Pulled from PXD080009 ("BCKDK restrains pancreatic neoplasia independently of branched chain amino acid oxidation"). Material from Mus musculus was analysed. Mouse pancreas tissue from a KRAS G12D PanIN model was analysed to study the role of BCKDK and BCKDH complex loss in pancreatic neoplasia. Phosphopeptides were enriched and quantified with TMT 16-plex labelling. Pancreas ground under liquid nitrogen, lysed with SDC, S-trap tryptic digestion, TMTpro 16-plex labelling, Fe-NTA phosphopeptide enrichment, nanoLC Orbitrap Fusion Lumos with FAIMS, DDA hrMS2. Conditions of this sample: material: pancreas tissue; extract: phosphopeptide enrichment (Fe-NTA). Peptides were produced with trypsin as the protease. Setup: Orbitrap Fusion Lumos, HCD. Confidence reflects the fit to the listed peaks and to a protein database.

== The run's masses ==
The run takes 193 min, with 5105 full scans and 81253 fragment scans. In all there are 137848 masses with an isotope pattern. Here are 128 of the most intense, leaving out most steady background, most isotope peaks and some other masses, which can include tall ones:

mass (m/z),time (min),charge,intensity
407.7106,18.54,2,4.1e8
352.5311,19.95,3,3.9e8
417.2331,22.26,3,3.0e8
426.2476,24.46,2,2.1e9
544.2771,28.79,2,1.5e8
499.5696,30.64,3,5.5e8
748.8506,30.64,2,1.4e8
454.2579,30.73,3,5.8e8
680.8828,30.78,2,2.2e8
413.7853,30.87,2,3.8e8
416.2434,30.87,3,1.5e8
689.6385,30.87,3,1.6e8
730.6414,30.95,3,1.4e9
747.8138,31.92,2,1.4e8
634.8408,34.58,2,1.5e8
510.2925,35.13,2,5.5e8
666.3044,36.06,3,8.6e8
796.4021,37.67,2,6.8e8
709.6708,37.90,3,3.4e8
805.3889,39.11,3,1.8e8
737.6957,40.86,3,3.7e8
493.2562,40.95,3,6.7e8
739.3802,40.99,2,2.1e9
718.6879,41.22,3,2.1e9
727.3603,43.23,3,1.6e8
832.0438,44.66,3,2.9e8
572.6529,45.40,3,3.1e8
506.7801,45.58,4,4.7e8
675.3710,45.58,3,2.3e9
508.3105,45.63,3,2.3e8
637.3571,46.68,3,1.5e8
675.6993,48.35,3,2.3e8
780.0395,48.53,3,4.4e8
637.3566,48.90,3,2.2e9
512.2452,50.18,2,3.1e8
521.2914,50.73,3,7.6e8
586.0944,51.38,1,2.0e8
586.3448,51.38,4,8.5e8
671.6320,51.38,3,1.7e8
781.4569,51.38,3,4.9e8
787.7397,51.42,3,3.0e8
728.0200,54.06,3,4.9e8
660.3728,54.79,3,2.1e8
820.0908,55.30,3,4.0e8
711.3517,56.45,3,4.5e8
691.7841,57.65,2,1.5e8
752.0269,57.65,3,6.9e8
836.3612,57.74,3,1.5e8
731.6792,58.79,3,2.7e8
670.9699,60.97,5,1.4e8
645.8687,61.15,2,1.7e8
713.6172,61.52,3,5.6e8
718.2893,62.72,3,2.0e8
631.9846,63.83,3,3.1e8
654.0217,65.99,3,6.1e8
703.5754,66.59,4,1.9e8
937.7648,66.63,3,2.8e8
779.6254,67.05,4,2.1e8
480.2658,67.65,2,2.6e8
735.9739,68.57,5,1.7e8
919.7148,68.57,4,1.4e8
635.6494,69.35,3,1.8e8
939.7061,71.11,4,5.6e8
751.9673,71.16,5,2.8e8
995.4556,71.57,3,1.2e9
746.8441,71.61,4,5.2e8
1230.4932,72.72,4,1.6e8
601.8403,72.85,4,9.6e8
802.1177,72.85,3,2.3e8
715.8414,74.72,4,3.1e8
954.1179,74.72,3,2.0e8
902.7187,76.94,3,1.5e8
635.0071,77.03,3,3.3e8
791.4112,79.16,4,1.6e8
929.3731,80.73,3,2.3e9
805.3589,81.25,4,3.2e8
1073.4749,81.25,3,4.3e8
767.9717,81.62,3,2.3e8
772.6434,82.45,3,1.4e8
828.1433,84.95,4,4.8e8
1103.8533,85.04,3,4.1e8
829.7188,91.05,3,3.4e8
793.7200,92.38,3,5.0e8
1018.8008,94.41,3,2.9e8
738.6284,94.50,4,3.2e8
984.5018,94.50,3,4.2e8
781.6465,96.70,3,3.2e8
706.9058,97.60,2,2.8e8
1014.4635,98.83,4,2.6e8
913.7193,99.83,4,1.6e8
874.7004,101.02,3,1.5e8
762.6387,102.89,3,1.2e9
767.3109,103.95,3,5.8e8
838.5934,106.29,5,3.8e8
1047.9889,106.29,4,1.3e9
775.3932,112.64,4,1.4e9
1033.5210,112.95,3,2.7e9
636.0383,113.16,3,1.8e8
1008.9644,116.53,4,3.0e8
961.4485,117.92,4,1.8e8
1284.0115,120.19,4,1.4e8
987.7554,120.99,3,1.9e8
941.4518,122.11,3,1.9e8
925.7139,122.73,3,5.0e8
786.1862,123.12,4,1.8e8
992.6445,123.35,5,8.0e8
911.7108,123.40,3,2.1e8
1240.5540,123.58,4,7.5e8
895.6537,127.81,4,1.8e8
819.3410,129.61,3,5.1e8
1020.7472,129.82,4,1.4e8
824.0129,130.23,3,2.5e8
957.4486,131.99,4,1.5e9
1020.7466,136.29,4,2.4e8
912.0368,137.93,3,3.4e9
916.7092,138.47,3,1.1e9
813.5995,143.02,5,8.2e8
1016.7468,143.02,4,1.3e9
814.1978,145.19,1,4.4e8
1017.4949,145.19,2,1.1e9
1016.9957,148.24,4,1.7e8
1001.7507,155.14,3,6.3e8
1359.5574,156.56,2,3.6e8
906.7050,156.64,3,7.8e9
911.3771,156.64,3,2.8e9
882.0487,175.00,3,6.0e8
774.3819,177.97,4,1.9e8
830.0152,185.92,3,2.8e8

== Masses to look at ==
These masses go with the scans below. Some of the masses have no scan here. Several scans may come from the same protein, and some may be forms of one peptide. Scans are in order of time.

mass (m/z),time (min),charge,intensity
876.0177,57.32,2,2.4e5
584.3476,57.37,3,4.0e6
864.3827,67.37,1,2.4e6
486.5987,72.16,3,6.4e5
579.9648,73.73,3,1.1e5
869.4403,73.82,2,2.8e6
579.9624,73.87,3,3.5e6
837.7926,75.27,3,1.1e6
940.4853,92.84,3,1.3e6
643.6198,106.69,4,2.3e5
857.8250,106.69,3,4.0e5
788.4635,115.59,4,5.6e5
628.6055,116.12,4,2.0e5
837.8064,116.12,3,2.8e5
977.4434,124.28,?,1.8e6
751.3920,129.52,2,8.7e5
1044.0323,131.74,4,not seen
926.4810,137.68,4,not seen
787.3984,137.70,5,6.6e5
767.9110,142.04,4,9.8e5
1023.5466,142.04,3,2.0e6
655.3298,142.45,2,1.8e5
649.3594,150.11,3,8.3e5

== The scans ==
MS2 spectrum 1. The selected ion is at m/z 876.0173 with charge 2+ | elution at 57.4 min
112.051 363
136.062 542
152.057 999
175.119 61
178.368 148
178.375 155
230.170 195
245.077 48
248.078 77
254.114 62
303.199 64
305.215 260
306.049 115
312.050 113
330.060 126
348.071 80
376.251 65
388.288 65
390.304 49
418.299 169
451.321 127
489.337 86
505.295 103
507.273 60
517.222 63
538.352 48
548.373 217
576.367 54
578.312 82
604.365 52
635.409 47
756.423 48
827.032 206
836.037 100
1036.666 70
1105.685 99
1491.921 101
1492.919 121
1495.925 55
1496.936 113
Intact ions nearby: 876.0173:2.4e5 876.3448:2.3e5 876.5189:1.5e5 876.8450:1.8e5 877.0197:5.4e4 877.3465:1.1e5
Candidates, best first:
- [TMTpro]-AEVK[TMTpro]S[Phospho]PK[TMTpro], almost certain
From: AHNAK nucleoprotein (Ahnak, E9Q616)
Marked peaks:
305.215  tag ion
376.251  b1
451.321  y1
505.295  b2
548.373  y2
576.367  a3
604.365  b3
827.032  precursor-98^2
1036.666  b4
1105.685  b5-98

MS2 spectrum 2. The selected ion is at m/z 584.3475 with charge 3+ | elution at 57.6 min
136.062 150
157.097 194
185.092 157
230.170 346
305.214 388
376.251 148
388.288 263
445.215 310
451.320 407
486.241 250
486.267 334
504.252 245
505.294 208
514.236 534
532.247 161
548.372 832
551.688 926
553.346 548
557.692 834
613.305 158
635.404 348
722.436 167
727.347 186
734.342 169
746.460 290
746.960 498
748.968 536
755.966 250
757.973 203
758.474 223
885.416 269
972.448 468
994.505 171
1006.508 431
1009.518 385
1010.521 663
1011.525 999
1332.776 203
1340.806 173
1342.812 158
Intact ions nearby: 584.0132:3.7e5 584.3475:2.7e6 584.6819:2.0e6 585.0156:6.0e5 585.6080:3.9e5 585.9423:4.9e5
The same neutral mass as scan 1, in a different charge state and at about the same time. Recurring here: scan 1's b1, b2, y1 and y2.
Candidates, best first:
- [TMTpro]-AEVK[TMTpro]S[Phospho]PK[TMTpro], almost certain
From: AHNAK nucleoprotein (Ahnak, E9Q616)
Marked peaks:
305.214  tag ion
376.251  b1
451.320  y1
505.294  b2
548.372  y2
551.688  precursor-98^3
553.346  b5-98^2

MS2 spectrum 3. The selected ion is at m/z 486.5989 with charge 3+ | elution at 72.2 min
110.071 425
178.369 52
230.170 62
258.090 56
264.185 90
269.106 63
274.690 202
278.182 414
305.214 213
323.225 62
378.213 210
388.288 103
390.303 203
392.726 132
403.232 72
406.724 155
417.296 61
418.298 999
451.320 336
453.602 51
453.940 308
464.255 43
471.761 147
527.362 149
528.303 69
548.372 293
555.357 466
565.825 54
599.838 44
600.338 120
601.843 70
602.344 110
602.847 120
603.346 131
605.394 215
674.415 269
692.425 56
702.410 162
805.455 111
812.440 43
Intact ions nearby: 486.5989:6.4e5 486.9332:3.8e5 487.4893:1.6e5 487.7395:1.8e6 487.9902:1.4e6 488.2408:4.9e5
Candidates, best first:
- [TMTpro]-IHMS[Phospho]GPK[TMTpro], almost certain
From: AHNAK nucleoprotein (Ahnak, E9Q616)
Marked peaks:
110.071  Imm-H
269.106  int(HM)
274.690  y2^2
278.182  b2^2
305.214  tag ion
378.213  b4-98^2
390.303  a1
403.232  y5-98^2
406.724  b5-98^2
418.298  b1
451.320  y1
453.940  precursor-98^3
471.761  y6-98^2
527.362  a2
548.372  y2
555.357  b2
605.394  y3
674.415  y4-98
805.455  y5-98
812.440  b5-98

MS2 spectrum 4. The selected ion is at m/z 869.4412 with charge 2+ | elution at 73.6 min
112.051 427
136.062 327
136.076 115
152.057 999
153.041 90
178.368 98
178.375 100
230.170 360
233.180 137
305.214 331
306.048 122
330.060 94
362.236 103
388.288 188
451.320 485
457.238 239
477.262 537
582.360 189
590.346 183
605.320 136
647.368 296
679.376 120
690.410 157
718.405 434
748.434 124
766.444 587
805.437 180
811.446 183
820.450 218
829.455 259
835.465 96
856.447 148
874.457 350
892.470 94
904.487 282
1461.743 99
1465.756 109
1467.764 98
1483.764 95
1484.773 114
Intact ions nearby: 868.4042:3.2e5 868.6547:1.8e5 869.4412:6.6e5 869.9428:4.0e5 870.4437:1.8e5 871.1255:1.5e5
Candidates, best first:
- [TMTpro]-GDLGASS[Phospho]PSMK[TMTpro], highly likely
From: AHNAK nucleoprotein (Ahnak, E9Q616)
Marked peaks:
305.214  tag ion
362.236  b1
451.320  y1
477.262  b2
582.360  y2
590.346  b3
647.368  b4
690.410  a5
718.405  b5
748.434  y4-18
766.444  y4
805.437  b6
820.450  precursor-98^2
835.465  y5-98
874.457  b7-98

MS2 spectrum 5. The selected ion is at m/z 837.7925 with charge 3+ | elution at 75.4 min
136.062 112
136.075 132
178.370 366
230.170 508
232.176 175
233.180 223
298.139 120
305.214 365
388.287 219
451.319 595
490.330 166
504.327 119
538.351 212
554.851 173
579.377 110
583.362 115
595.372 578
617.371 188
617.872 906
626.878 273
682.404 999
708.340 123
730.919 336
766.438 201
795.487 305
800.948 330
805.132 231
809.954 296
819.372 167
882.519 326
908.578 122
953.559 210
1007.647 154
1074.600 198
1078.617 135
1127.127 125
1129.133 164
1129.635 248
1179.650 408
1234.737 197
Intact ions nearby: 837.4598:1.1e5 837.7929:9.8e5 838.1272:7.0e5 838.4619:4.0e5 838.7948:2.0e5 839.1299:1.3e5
Candidates, best first:
- [TMTpro]-GK[TMTpro]GGVTGS[Phospho]PEASISGSK[TMTpro], almost certain
From: AHNAK nucleoprotein (Ahnak, E9Q616)
Marked peaks:
298.139  int(PEA)
305.214  tag ion
451.319  y1
490.330  int(K[TMTpro]G)
504.327  b5^2
538.351  y2
554.851  b6^2
583.362  b7^2
595.372  y3
617.872  b8-98^2
682.404  y4
730.919  b10-98^2
766.438  b11-98^2
795.487  y5
805.132  precursor-98^3
809.954  b12-98^2
882.519  y6
908.578  b4
953.559  y7
1007.647  b5
1179.650  y9
1234.737  b8-98

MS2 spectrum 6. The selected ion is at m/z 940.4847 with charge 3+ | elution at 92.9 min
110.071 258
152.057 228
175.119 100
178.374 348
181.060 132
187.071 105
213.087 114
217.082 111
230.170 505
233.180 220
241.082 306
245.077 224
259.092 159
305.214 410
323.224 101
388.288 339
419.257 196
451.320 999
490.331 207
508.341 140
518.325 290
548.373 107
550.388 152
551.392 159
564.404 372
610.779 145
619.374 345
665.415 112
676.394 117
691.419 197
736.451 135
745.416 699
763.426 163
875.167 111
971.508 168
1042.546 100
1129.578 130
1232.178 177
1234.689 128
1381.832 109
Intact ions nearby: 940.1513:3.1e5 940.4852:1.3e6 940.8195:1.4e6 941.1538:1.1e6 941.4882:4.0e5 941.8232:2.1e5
Candidates, best first:
- [TMTpro]-GGVTGS[Phospho]PEASIS[Phospho]GSK[TMTpro]GDLK[TMTpro], about even
- [TMTpro]-GGVTGS[Phospho]PEASISGS[Phospho]K[TMTpro]GDLK[TMTpro], about even
- [TMTpro]-GGVTGSPEAS[Phospho]IS[Phospho]GSK[TMTpro]GDLK[TMTpro], less likely
- [TMTpro]-GGVTGSPEAS[Phospho]ISGS[Phospho]K[TMTpro]GDLK[TMTpro], less likely
Same sequence; the site is what is uncertain.
From: AHNAK nucleoprotein (Ahnak, E9Q616)
Marked peaks under the best match:
305.214  tag ion
419.257  b2
451.320  y1
490.331  a3
518.325  b3
564.404  y2
619.374  b4
676.394  b5
691.419  y8-98^2
736.451  y4
745.416  b6-98
971.508  b8-98
1042.546  b9-98
1129.578  b10-98
1381.832  y8-98

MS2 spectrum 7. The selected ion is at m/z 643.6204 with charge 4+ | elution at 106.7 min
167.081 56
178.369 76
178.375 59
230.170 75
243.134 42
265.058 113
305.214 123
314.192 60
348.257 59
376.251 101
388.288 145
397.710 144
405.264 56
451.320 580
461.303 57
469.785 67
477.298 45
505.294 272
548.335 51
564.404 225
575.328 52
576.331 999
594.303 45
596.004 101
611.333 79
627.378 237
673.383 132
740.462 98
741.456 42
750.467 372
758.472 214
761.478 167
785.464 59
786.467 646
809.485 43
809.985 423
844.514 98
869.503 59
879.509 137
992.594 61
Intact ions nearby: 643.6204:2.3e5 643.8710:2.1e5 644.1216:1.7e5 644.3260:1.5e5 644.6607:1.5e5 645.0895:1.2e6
Candidates, best first:
- [TMTpro]-AEAPLPS[Phospho]PK[TMTpro]LEGEIK[TMTpro], almost certain
From: AHNAK nucleoprotein (Ahnak, E9Q616)
Marked peaks:
243.134  int(LE)
265.058  int(PS[Phospho])
305.214  tag ion
348.257  a1
376.251  b1
451.320  y1
477.298  a2
505.294  b2
548.335  a3
564.404  y2
576.331  b3
596.004  y10^3
673.383  b4
741.456  b9-98^2
750.467  y4
758.472  a5
761.478  y8^2
786.467  b5
844.514  y10-98^2
879.509  y5
992.594  y6

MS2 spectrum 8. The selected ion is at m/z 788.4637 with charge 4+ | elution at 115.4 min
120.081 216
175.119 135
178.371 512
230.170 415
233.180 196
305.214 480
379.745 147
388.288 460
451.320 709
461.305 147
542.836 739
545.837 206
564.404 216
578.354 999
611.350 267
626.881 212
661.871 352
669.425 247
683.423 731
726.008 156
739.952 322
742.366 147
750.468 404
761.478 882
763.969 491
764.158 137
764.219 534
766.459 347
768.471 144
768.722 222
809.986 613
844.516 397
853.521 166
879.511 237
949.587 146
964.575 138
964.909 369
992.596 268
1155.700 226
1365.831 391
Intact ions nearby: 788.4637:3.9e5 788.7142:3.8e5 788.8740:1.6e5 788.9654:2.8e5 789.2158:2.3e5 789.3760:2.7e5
Against scan 7, this peptide measures about 579.37 Da heavier. Shared peaks include that scan's y1, y2, y4, y5, y6 and y8^2. Moved by the same mass: scan 7's b3 to 1155.700 (b5 here), b5 to 1365.831 (b7 here).
Candidates, best first:
- [TMTpro]-FK[TMTpro]AEAPLPS[Phospho]PK[TMTpro]LEGEIK[TMTpro], almost certain
From: AHNAK nucleoprotein (Ahnak, E9Q616)
Marked peaks:
120.081  Imm-F
305.214  tag ion
451.320  y1
542.836  b4^2
564.404  y2
578.354  b5^2
626.881  b6^2
683.423  b7^2
750.468  y4
761.478  y8^2
763.969  precursor-98^4
764.219  precursor-98^4 13C
766.459  b9-98^2
844.516  y10-98^2
879.511  y5
949.587  y12-98^2
992.596  y6
1155.700  b5
1365.831  b7

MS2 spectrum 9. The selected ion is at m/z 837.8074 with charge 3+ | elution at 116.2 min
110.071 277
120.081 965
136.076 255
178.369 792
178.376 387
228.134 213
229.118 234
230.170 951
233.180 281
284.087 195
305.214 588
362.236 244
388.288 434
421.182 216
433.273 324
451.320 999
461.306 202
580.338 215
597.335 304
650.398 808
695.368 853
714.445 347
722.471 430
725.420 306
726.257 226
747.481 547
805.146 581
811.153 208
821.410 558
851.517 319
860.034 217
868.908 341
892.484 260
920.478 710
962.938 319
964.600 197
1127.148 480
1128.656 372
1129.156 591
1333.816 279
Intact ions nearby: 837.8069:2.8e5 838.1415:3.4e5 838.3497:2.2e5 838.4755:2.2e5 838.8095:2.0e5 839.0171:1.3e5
Candidates, best first:
- [TMTpro]-GAFDGS[Phospho]VPK[TMTpro]IEGTLK[TMTpro], almost certain
From: AHNAK nucleoprotein (Ahnak, E9Q616)
Marked peaks:
120.081  Imm-F
305.214  tag ion
362.236  b1
433.273  b2
451.320  y1
580.338  b3
695.368  b4
722.471  y4
725.420  b9-98^2
747.481  y8^2
805.146  precursor-98^3
821.410  b6-98
851.517  y5
860.034  y11-98^2
920.478  b7-98
964.600  y6

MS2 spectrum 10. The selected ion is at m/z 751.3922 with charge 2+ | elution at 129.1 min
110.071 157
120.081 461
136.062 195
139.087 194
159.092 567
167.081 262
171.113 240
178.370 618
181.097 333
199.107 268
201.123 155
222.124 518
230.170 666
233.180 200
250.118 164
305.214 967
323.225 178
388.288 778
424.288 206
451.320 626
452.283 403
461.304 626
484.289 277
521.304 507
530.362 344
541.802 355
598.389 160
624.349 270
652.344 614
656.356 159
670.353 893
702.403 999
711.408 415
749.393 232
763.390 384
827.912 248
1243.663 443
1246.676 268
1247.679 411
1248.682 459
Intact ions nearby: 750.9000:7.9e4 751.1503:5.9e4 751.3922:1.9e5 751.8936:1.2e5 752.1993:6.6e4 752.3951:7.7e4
Candidates, best first:
- [TMTpro]-FS[Phospho]MPGFK[TMTpro], almost certain
From: AHNAK nucleoprotein (Ahnak, E9Q616)
Marked peaks:
120.081  Imm-F
305.214  tag ion
424.288  a1
451.320  y1
452.283  b1
521.304  b2-98
598.389  y2
652.344  b3-98
702.403  precursor-98^2
749.393  b4-98

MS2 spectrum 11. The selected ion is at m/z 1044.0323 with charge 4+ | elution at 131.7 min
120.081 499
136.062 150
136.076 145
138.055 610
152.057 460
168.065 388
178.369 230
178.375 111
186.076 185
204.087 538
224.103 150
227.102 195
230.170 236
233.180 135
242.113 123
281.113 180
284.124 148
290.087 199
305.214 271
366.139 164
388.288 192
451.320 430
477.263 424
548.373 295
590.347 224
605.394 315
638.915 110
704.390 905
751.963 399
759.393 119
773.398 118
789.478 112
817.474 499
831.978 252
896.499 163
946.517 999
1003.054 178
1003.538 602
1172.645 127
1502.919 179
Candidates, best first:
- [TMTpro]-GDINIEGPSMNIEGPELNVEC[Carbamidomethyl]PEGS[Phospho]LK[TMTpro]GPK[TMTpro], almost certain
From: AHNAK nucleoprotein (Ahnak, E9Q616)
Marked peaks:
224.103  int(GPS-18)
227.102  int(PE)
242.113  int(GPS)
284.124  int(EGP)
305.214  tag ion
451.320  y1
477.263  b2
548.373  y2
590.347  b3
605.394  y3
638.915  y7-98^2
704.390  b4
751.963  y9-98^2
789.478  a5
817.474  b5
831.978  y10-98^2
896.499  y11-98^2
946.517  b6
1003.054  y13-98^2
1003.538  b7
1172.645  y16-98^2
1502.919  y9-98

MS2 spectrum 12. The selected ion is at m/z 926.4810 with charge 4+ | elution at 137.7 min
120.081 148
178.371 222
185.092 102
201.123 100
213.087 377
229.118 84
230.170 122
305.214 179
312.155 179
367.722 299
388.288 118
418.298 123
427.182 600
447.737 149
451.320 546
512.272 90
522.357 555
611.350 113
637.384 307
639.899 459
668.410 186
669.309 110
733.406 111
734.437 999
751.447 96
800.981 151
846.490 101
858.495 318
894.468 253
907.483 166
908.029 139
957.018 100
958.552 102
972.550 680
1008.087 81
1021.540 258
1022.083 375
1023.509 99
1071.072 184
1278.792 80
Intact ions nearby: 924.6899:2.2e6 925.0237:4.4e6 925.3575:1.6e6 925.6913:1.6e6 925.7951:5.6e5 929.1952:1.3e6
Candidates, best first:
- [TMTpro]-LEGELK[TMTpro]GPS[Phospho]VDVEVPDVDLEC[Carbamidomethyl]PDAK[TMTpro], almost certain
From: AHNAK nucleoprotein (Ahnak, E9Q616)
Marked peaks:
185.092  int(PD-28)
201.123  int(VE-28)
213.087  int(PD)
229.118  int(VE)
305.214  tag ion
312.155  int(VPD)
367.722  y4^2
418.298  b1
427.182  int(PDVD)
447.737  y5^2
451.320  y1
522.357  y2
637.384  y3
639.899  b6^2
668.410  b7^2
669.309  int(PDVDLE)
733.406  b4
734.437  y4
751.447  b9-98^2
800.981  b10-98^2
846.490  b5
858.495  b11-98^2
894.468  y5
907.483  b11^2
908.029  b12-98^2
957.018  b12^2
972.550  b13-98^2
1021.540  b13^2
1022.083  b14-98^2
1023.509  y6
1071.072  b14^2
1278.792  b6

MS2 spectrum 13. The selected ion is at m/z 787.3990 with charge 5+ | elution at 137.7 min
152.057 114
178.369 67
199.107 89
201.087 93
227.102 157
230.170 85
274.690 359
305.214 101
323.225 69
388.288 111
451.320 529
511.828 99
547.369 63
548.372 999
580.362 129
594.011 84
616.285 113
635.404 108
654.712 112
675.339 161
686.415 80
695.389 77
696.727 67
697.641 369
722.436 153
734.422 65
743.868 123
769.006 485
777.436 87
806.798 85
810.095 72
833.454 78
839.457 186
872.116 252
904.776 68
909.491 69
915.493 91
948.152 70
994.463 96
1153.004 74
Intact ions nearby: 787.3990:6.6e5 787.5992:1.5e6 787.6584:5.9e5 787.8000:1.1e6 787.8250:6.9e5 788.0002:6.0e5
Candidates, best first:
- [TMTpro]-GDLK[TMTpro]SS[Phospho]K[TMTpro]AS[Phospho]LGS[Phospho]LEGEVEAEASSPK[TMTpro], less likely
- [TMTpro]-GDLK[TMTpro]S[Phospho]S[Phospho]K[TMTpro]AS[Phospho]LGSLEGEVEAEASSPK[TMTpro], less likely
- [TMTpro]-GDLK[TMTpro]S[Phospho]SK[TMTpro]AS[Phospho]LGS[Phospho]LEGEVEAEASSPK[TMTpro], less likely
- [TMTpro]-GDLK[TMTpro]S[Phospho]S[Phospho]K[TMTpro]ASLGS[Phospho]LEGEVEAEASSPK[TMTpro], less likely
Same sequence; the site is what is uncertain.
From: AHNAK nucleoprotein (Ahnak, E9Q616), if the peptide is right
Marked peaks under the best match:
274.690  y2^2
305.214  tag ion
451.320  y1
511.828  b4^2
548.372  y2
594.011  b8^3
635.404  y3
722.436  y4
904.776  b16^3

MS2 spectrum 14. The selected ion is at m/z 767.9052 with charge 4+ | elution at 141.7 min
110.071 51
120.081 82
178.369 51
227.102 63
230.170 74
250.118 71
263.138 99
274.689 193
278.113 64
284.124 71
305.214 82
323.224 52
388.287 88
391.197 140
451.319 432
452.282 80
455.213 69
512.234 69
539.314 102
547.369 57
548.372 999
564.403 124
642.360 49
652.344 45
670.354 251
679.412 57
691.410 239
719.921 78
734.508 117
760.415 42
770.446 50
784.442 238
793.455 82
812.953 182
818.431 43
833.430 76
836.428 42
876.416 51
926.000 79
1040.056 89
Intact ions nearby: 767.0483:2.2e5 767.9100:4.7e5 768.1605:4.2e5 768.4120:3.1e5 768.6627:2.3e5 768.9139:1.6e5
Candidates, best first:
- [TMTpro]-FSMPS[Phospho]LK[TMTpro]GEGPELDVNMPK[TMTpro], almost certain
From: AHNAK nucleoprotein (Ahnak, E9Q616)
Marked peaks:
120.081  Imm-F
227.102  int(PE)
274.689  y2^2
284.124  int(EGP)
305.214  tag ion
451.319  y1
452.282  b1
455.213  int(PELD)
539.314  b2
548.372  y2
642.360  a3
652.344  b3-18
670.354  b3
679.412  y3
691.410  b7-98^2
719.921  b8-98^2
784.442  b9-98^2
793.455  y4
812.953  b10-98^2
833.430  b9^2
836.428  b5-98
926.000  b12-98^2
1040.056  b14-98^2

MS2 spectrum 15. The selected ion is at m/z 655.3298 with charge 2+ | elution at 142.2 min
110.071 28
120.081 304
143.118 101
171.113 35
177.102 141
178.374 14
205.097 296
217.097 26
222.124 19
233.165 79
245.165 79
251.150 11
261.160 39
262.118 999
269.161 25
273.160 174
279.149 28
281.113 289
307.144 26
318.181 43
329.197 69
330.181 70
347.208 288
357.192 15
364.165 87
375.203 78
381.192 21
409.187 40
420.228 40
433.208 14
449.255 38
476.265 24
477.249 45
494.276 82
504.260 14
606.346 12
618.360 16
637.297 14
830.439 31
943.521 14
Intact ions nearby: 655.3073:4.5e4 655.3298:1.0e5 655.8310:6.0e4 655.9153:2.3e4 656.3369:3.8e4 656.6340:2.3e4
Candidates, best first:
- [TMTpro]-IS[Phospho]MPDLHL, highly likely
From: AHNAK nucleoprotein (Ahnak, E9Q616)
Marked peaks:
110.071  Imm-H
251.150  y2-18
269.161  y2
606.346  precursor-98^2
618.360  b3-98
830.439  b5-98
943.521  b6-98

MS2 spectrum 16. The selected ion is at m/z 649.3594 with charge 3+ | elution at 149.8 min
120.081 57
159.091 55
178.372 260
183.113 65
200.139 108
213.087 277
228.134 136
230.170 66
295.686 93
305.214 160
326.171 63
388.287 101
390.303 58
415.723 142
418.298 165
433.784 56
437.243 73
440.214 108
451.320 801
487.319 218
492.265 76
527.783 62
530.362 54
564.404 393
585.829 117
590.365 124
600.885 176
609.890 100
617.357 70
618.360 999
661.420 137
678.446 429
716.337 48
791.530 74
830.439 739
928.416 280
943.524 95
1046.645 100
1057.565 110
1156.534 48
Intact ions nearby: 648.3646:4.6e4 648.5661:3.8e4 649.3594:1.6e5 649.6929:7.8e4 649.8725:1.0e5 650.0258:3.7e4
Candidates, best first:
- [TMTpro]-IS[Phospho]MPDLNLNLK[TMTpro], almost certain
From: AHNAK nucleoprotein (Ahnak, E9Q616)
Marked peaks:
200.139  int(LN-28)
213.087  int(PD)
228.134  int(LN)
305.214  tag ion
326.171  int(PDL)
390.303  a1
418.298  b1
440.214  int(PDLN)
451.320  y1
487.319  b2-98
564.404  y2
618.360  b3-98
661.420  y3-17
678.446  y3
716.337  b3
791.530  y4
830.439  b5-98
928.416  b5
943.524  b6-98
1057.565  b7-98

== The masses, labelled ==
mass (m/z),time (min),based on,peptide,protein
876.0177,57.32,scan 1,[TMTpro]-AEVK[TMTpro]S[Phospho]PK[TMTpro],Ahnak
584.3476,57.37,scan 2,[TMTpro]-AEVK[TMTpro]S[Phospho]PK[TMTpro],Ahnak
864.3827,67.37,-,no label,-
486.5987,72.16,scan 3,[TMTpro]-IHMS[Phospho]GPK[TMTpro],Ahnak
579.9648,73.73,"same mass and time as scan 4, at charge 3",[TMTpro]-GDLGASS[Phospho]PSMK[TMTpro],Ahnak
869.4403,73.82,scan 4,[TMTpro]-GDLGASS[Phospho]PSMK[TMTpro],Ahnak
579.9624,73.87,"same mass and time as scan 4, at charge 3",[TMTpro]-GDLGASS[Phospho]PSMK[TMTpro],Ahnak
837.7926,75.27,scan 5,[TMTpro]-GK[TMTpro]GGVTGS[Phospho]PEASISGSK[TMTpro],Ahnak
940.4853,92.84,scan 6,[TMTpro]-GGVTGS[Phospho]PEASIS[Phospho]GSK[TMTpro]GDLK[TMTpro] (site uncertain),Ahnak
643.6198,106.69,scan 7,[TMTpro]-AEAPLPS[Phospho]PK[TMTpro]LEGEIK[TMTpro],Ahnak
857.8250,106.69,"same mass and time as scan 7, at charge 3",[TMTpro]-AEAPLPS[Phospho]PK[TMTpro]LEGEIK[TMTpro],Ahnak
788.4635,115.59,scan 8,[TMTpro]-FK[TMTpro]AEAPLPS[Phospho]PK[TMTpro]LEGEIK[TMTpro],Ahnak
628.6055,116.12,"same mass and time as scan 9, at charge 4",[TMTpro]-GAFDGS[Phospho]VPK[TMTpro]IEGTLK[TMTpro],Ahnak
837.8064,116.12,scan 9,[TMTpro]-GAFDGS[Phospho]VPK[TMTpro]IEGTLK[TMTpro],Ahnak
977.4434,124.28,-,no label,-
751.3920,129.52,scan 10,[TMTpro]-FS[Phospho]MPGFK[TMTpro],Ahnak
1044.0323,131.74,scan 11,[TMTpro]-GDINIEGPSMNIEGPELNVEC[Carbamidomethyl]PEGS[Phospho]LK[TMTpro]GPK[TMTpro],Ahnak
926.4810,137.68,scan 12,[TMTpro]-LEGELK[TMTpro]GPS[Phospho]VDVEVPDVDLEC[Carbamidomethyl]PDAK[TMTpro],Ahnak
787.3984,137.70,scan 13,[TMTpro]-GDLK[TMTpro]SS[Phospho]K[TMTpro]AS[Phospho]LGS[Phospho]LEGEVEAEASSPK[TMTpro] (only a guess),"Ahnak, if the peptide is right"
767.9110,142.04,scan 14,[TMTpro]-FSMPS[Phospho]LK[TMTpro]GEGPELDVNMPK[TMTpro],Ahnak
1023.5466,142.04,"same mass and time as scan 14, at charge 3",[TMTpro]-FSMPS[Phospho]LK[TMTpro]GEGPELDVNMPK[TMTpro],Ahnak
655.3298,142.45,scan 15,[TMTpro]-IS[Phospho]MPDLHL,Ahnak
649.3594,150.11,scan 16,[TMTpro]-IS[Phospho]MPDLNLNLK[TMTpro],Ahnak

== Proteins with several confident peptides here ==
- Scans 1, 2, 3, 4, 5, 6, 7, 8, 9, 10, 11, 12, 14, 15 and 16: 14 peptides of AHNAK nucleoprotein (Ahnak, E9Q616). These scans cover residues 1005-1023, 1261-1267, 1320-1327, 1992-2016, 2947-2957, 3229-3258, 4643-4657, 4808-4814, 4853-4859, 4882-4898, 5093-5103 and 5497-5517 of its 5656 residues. Scan 13 may belong here too.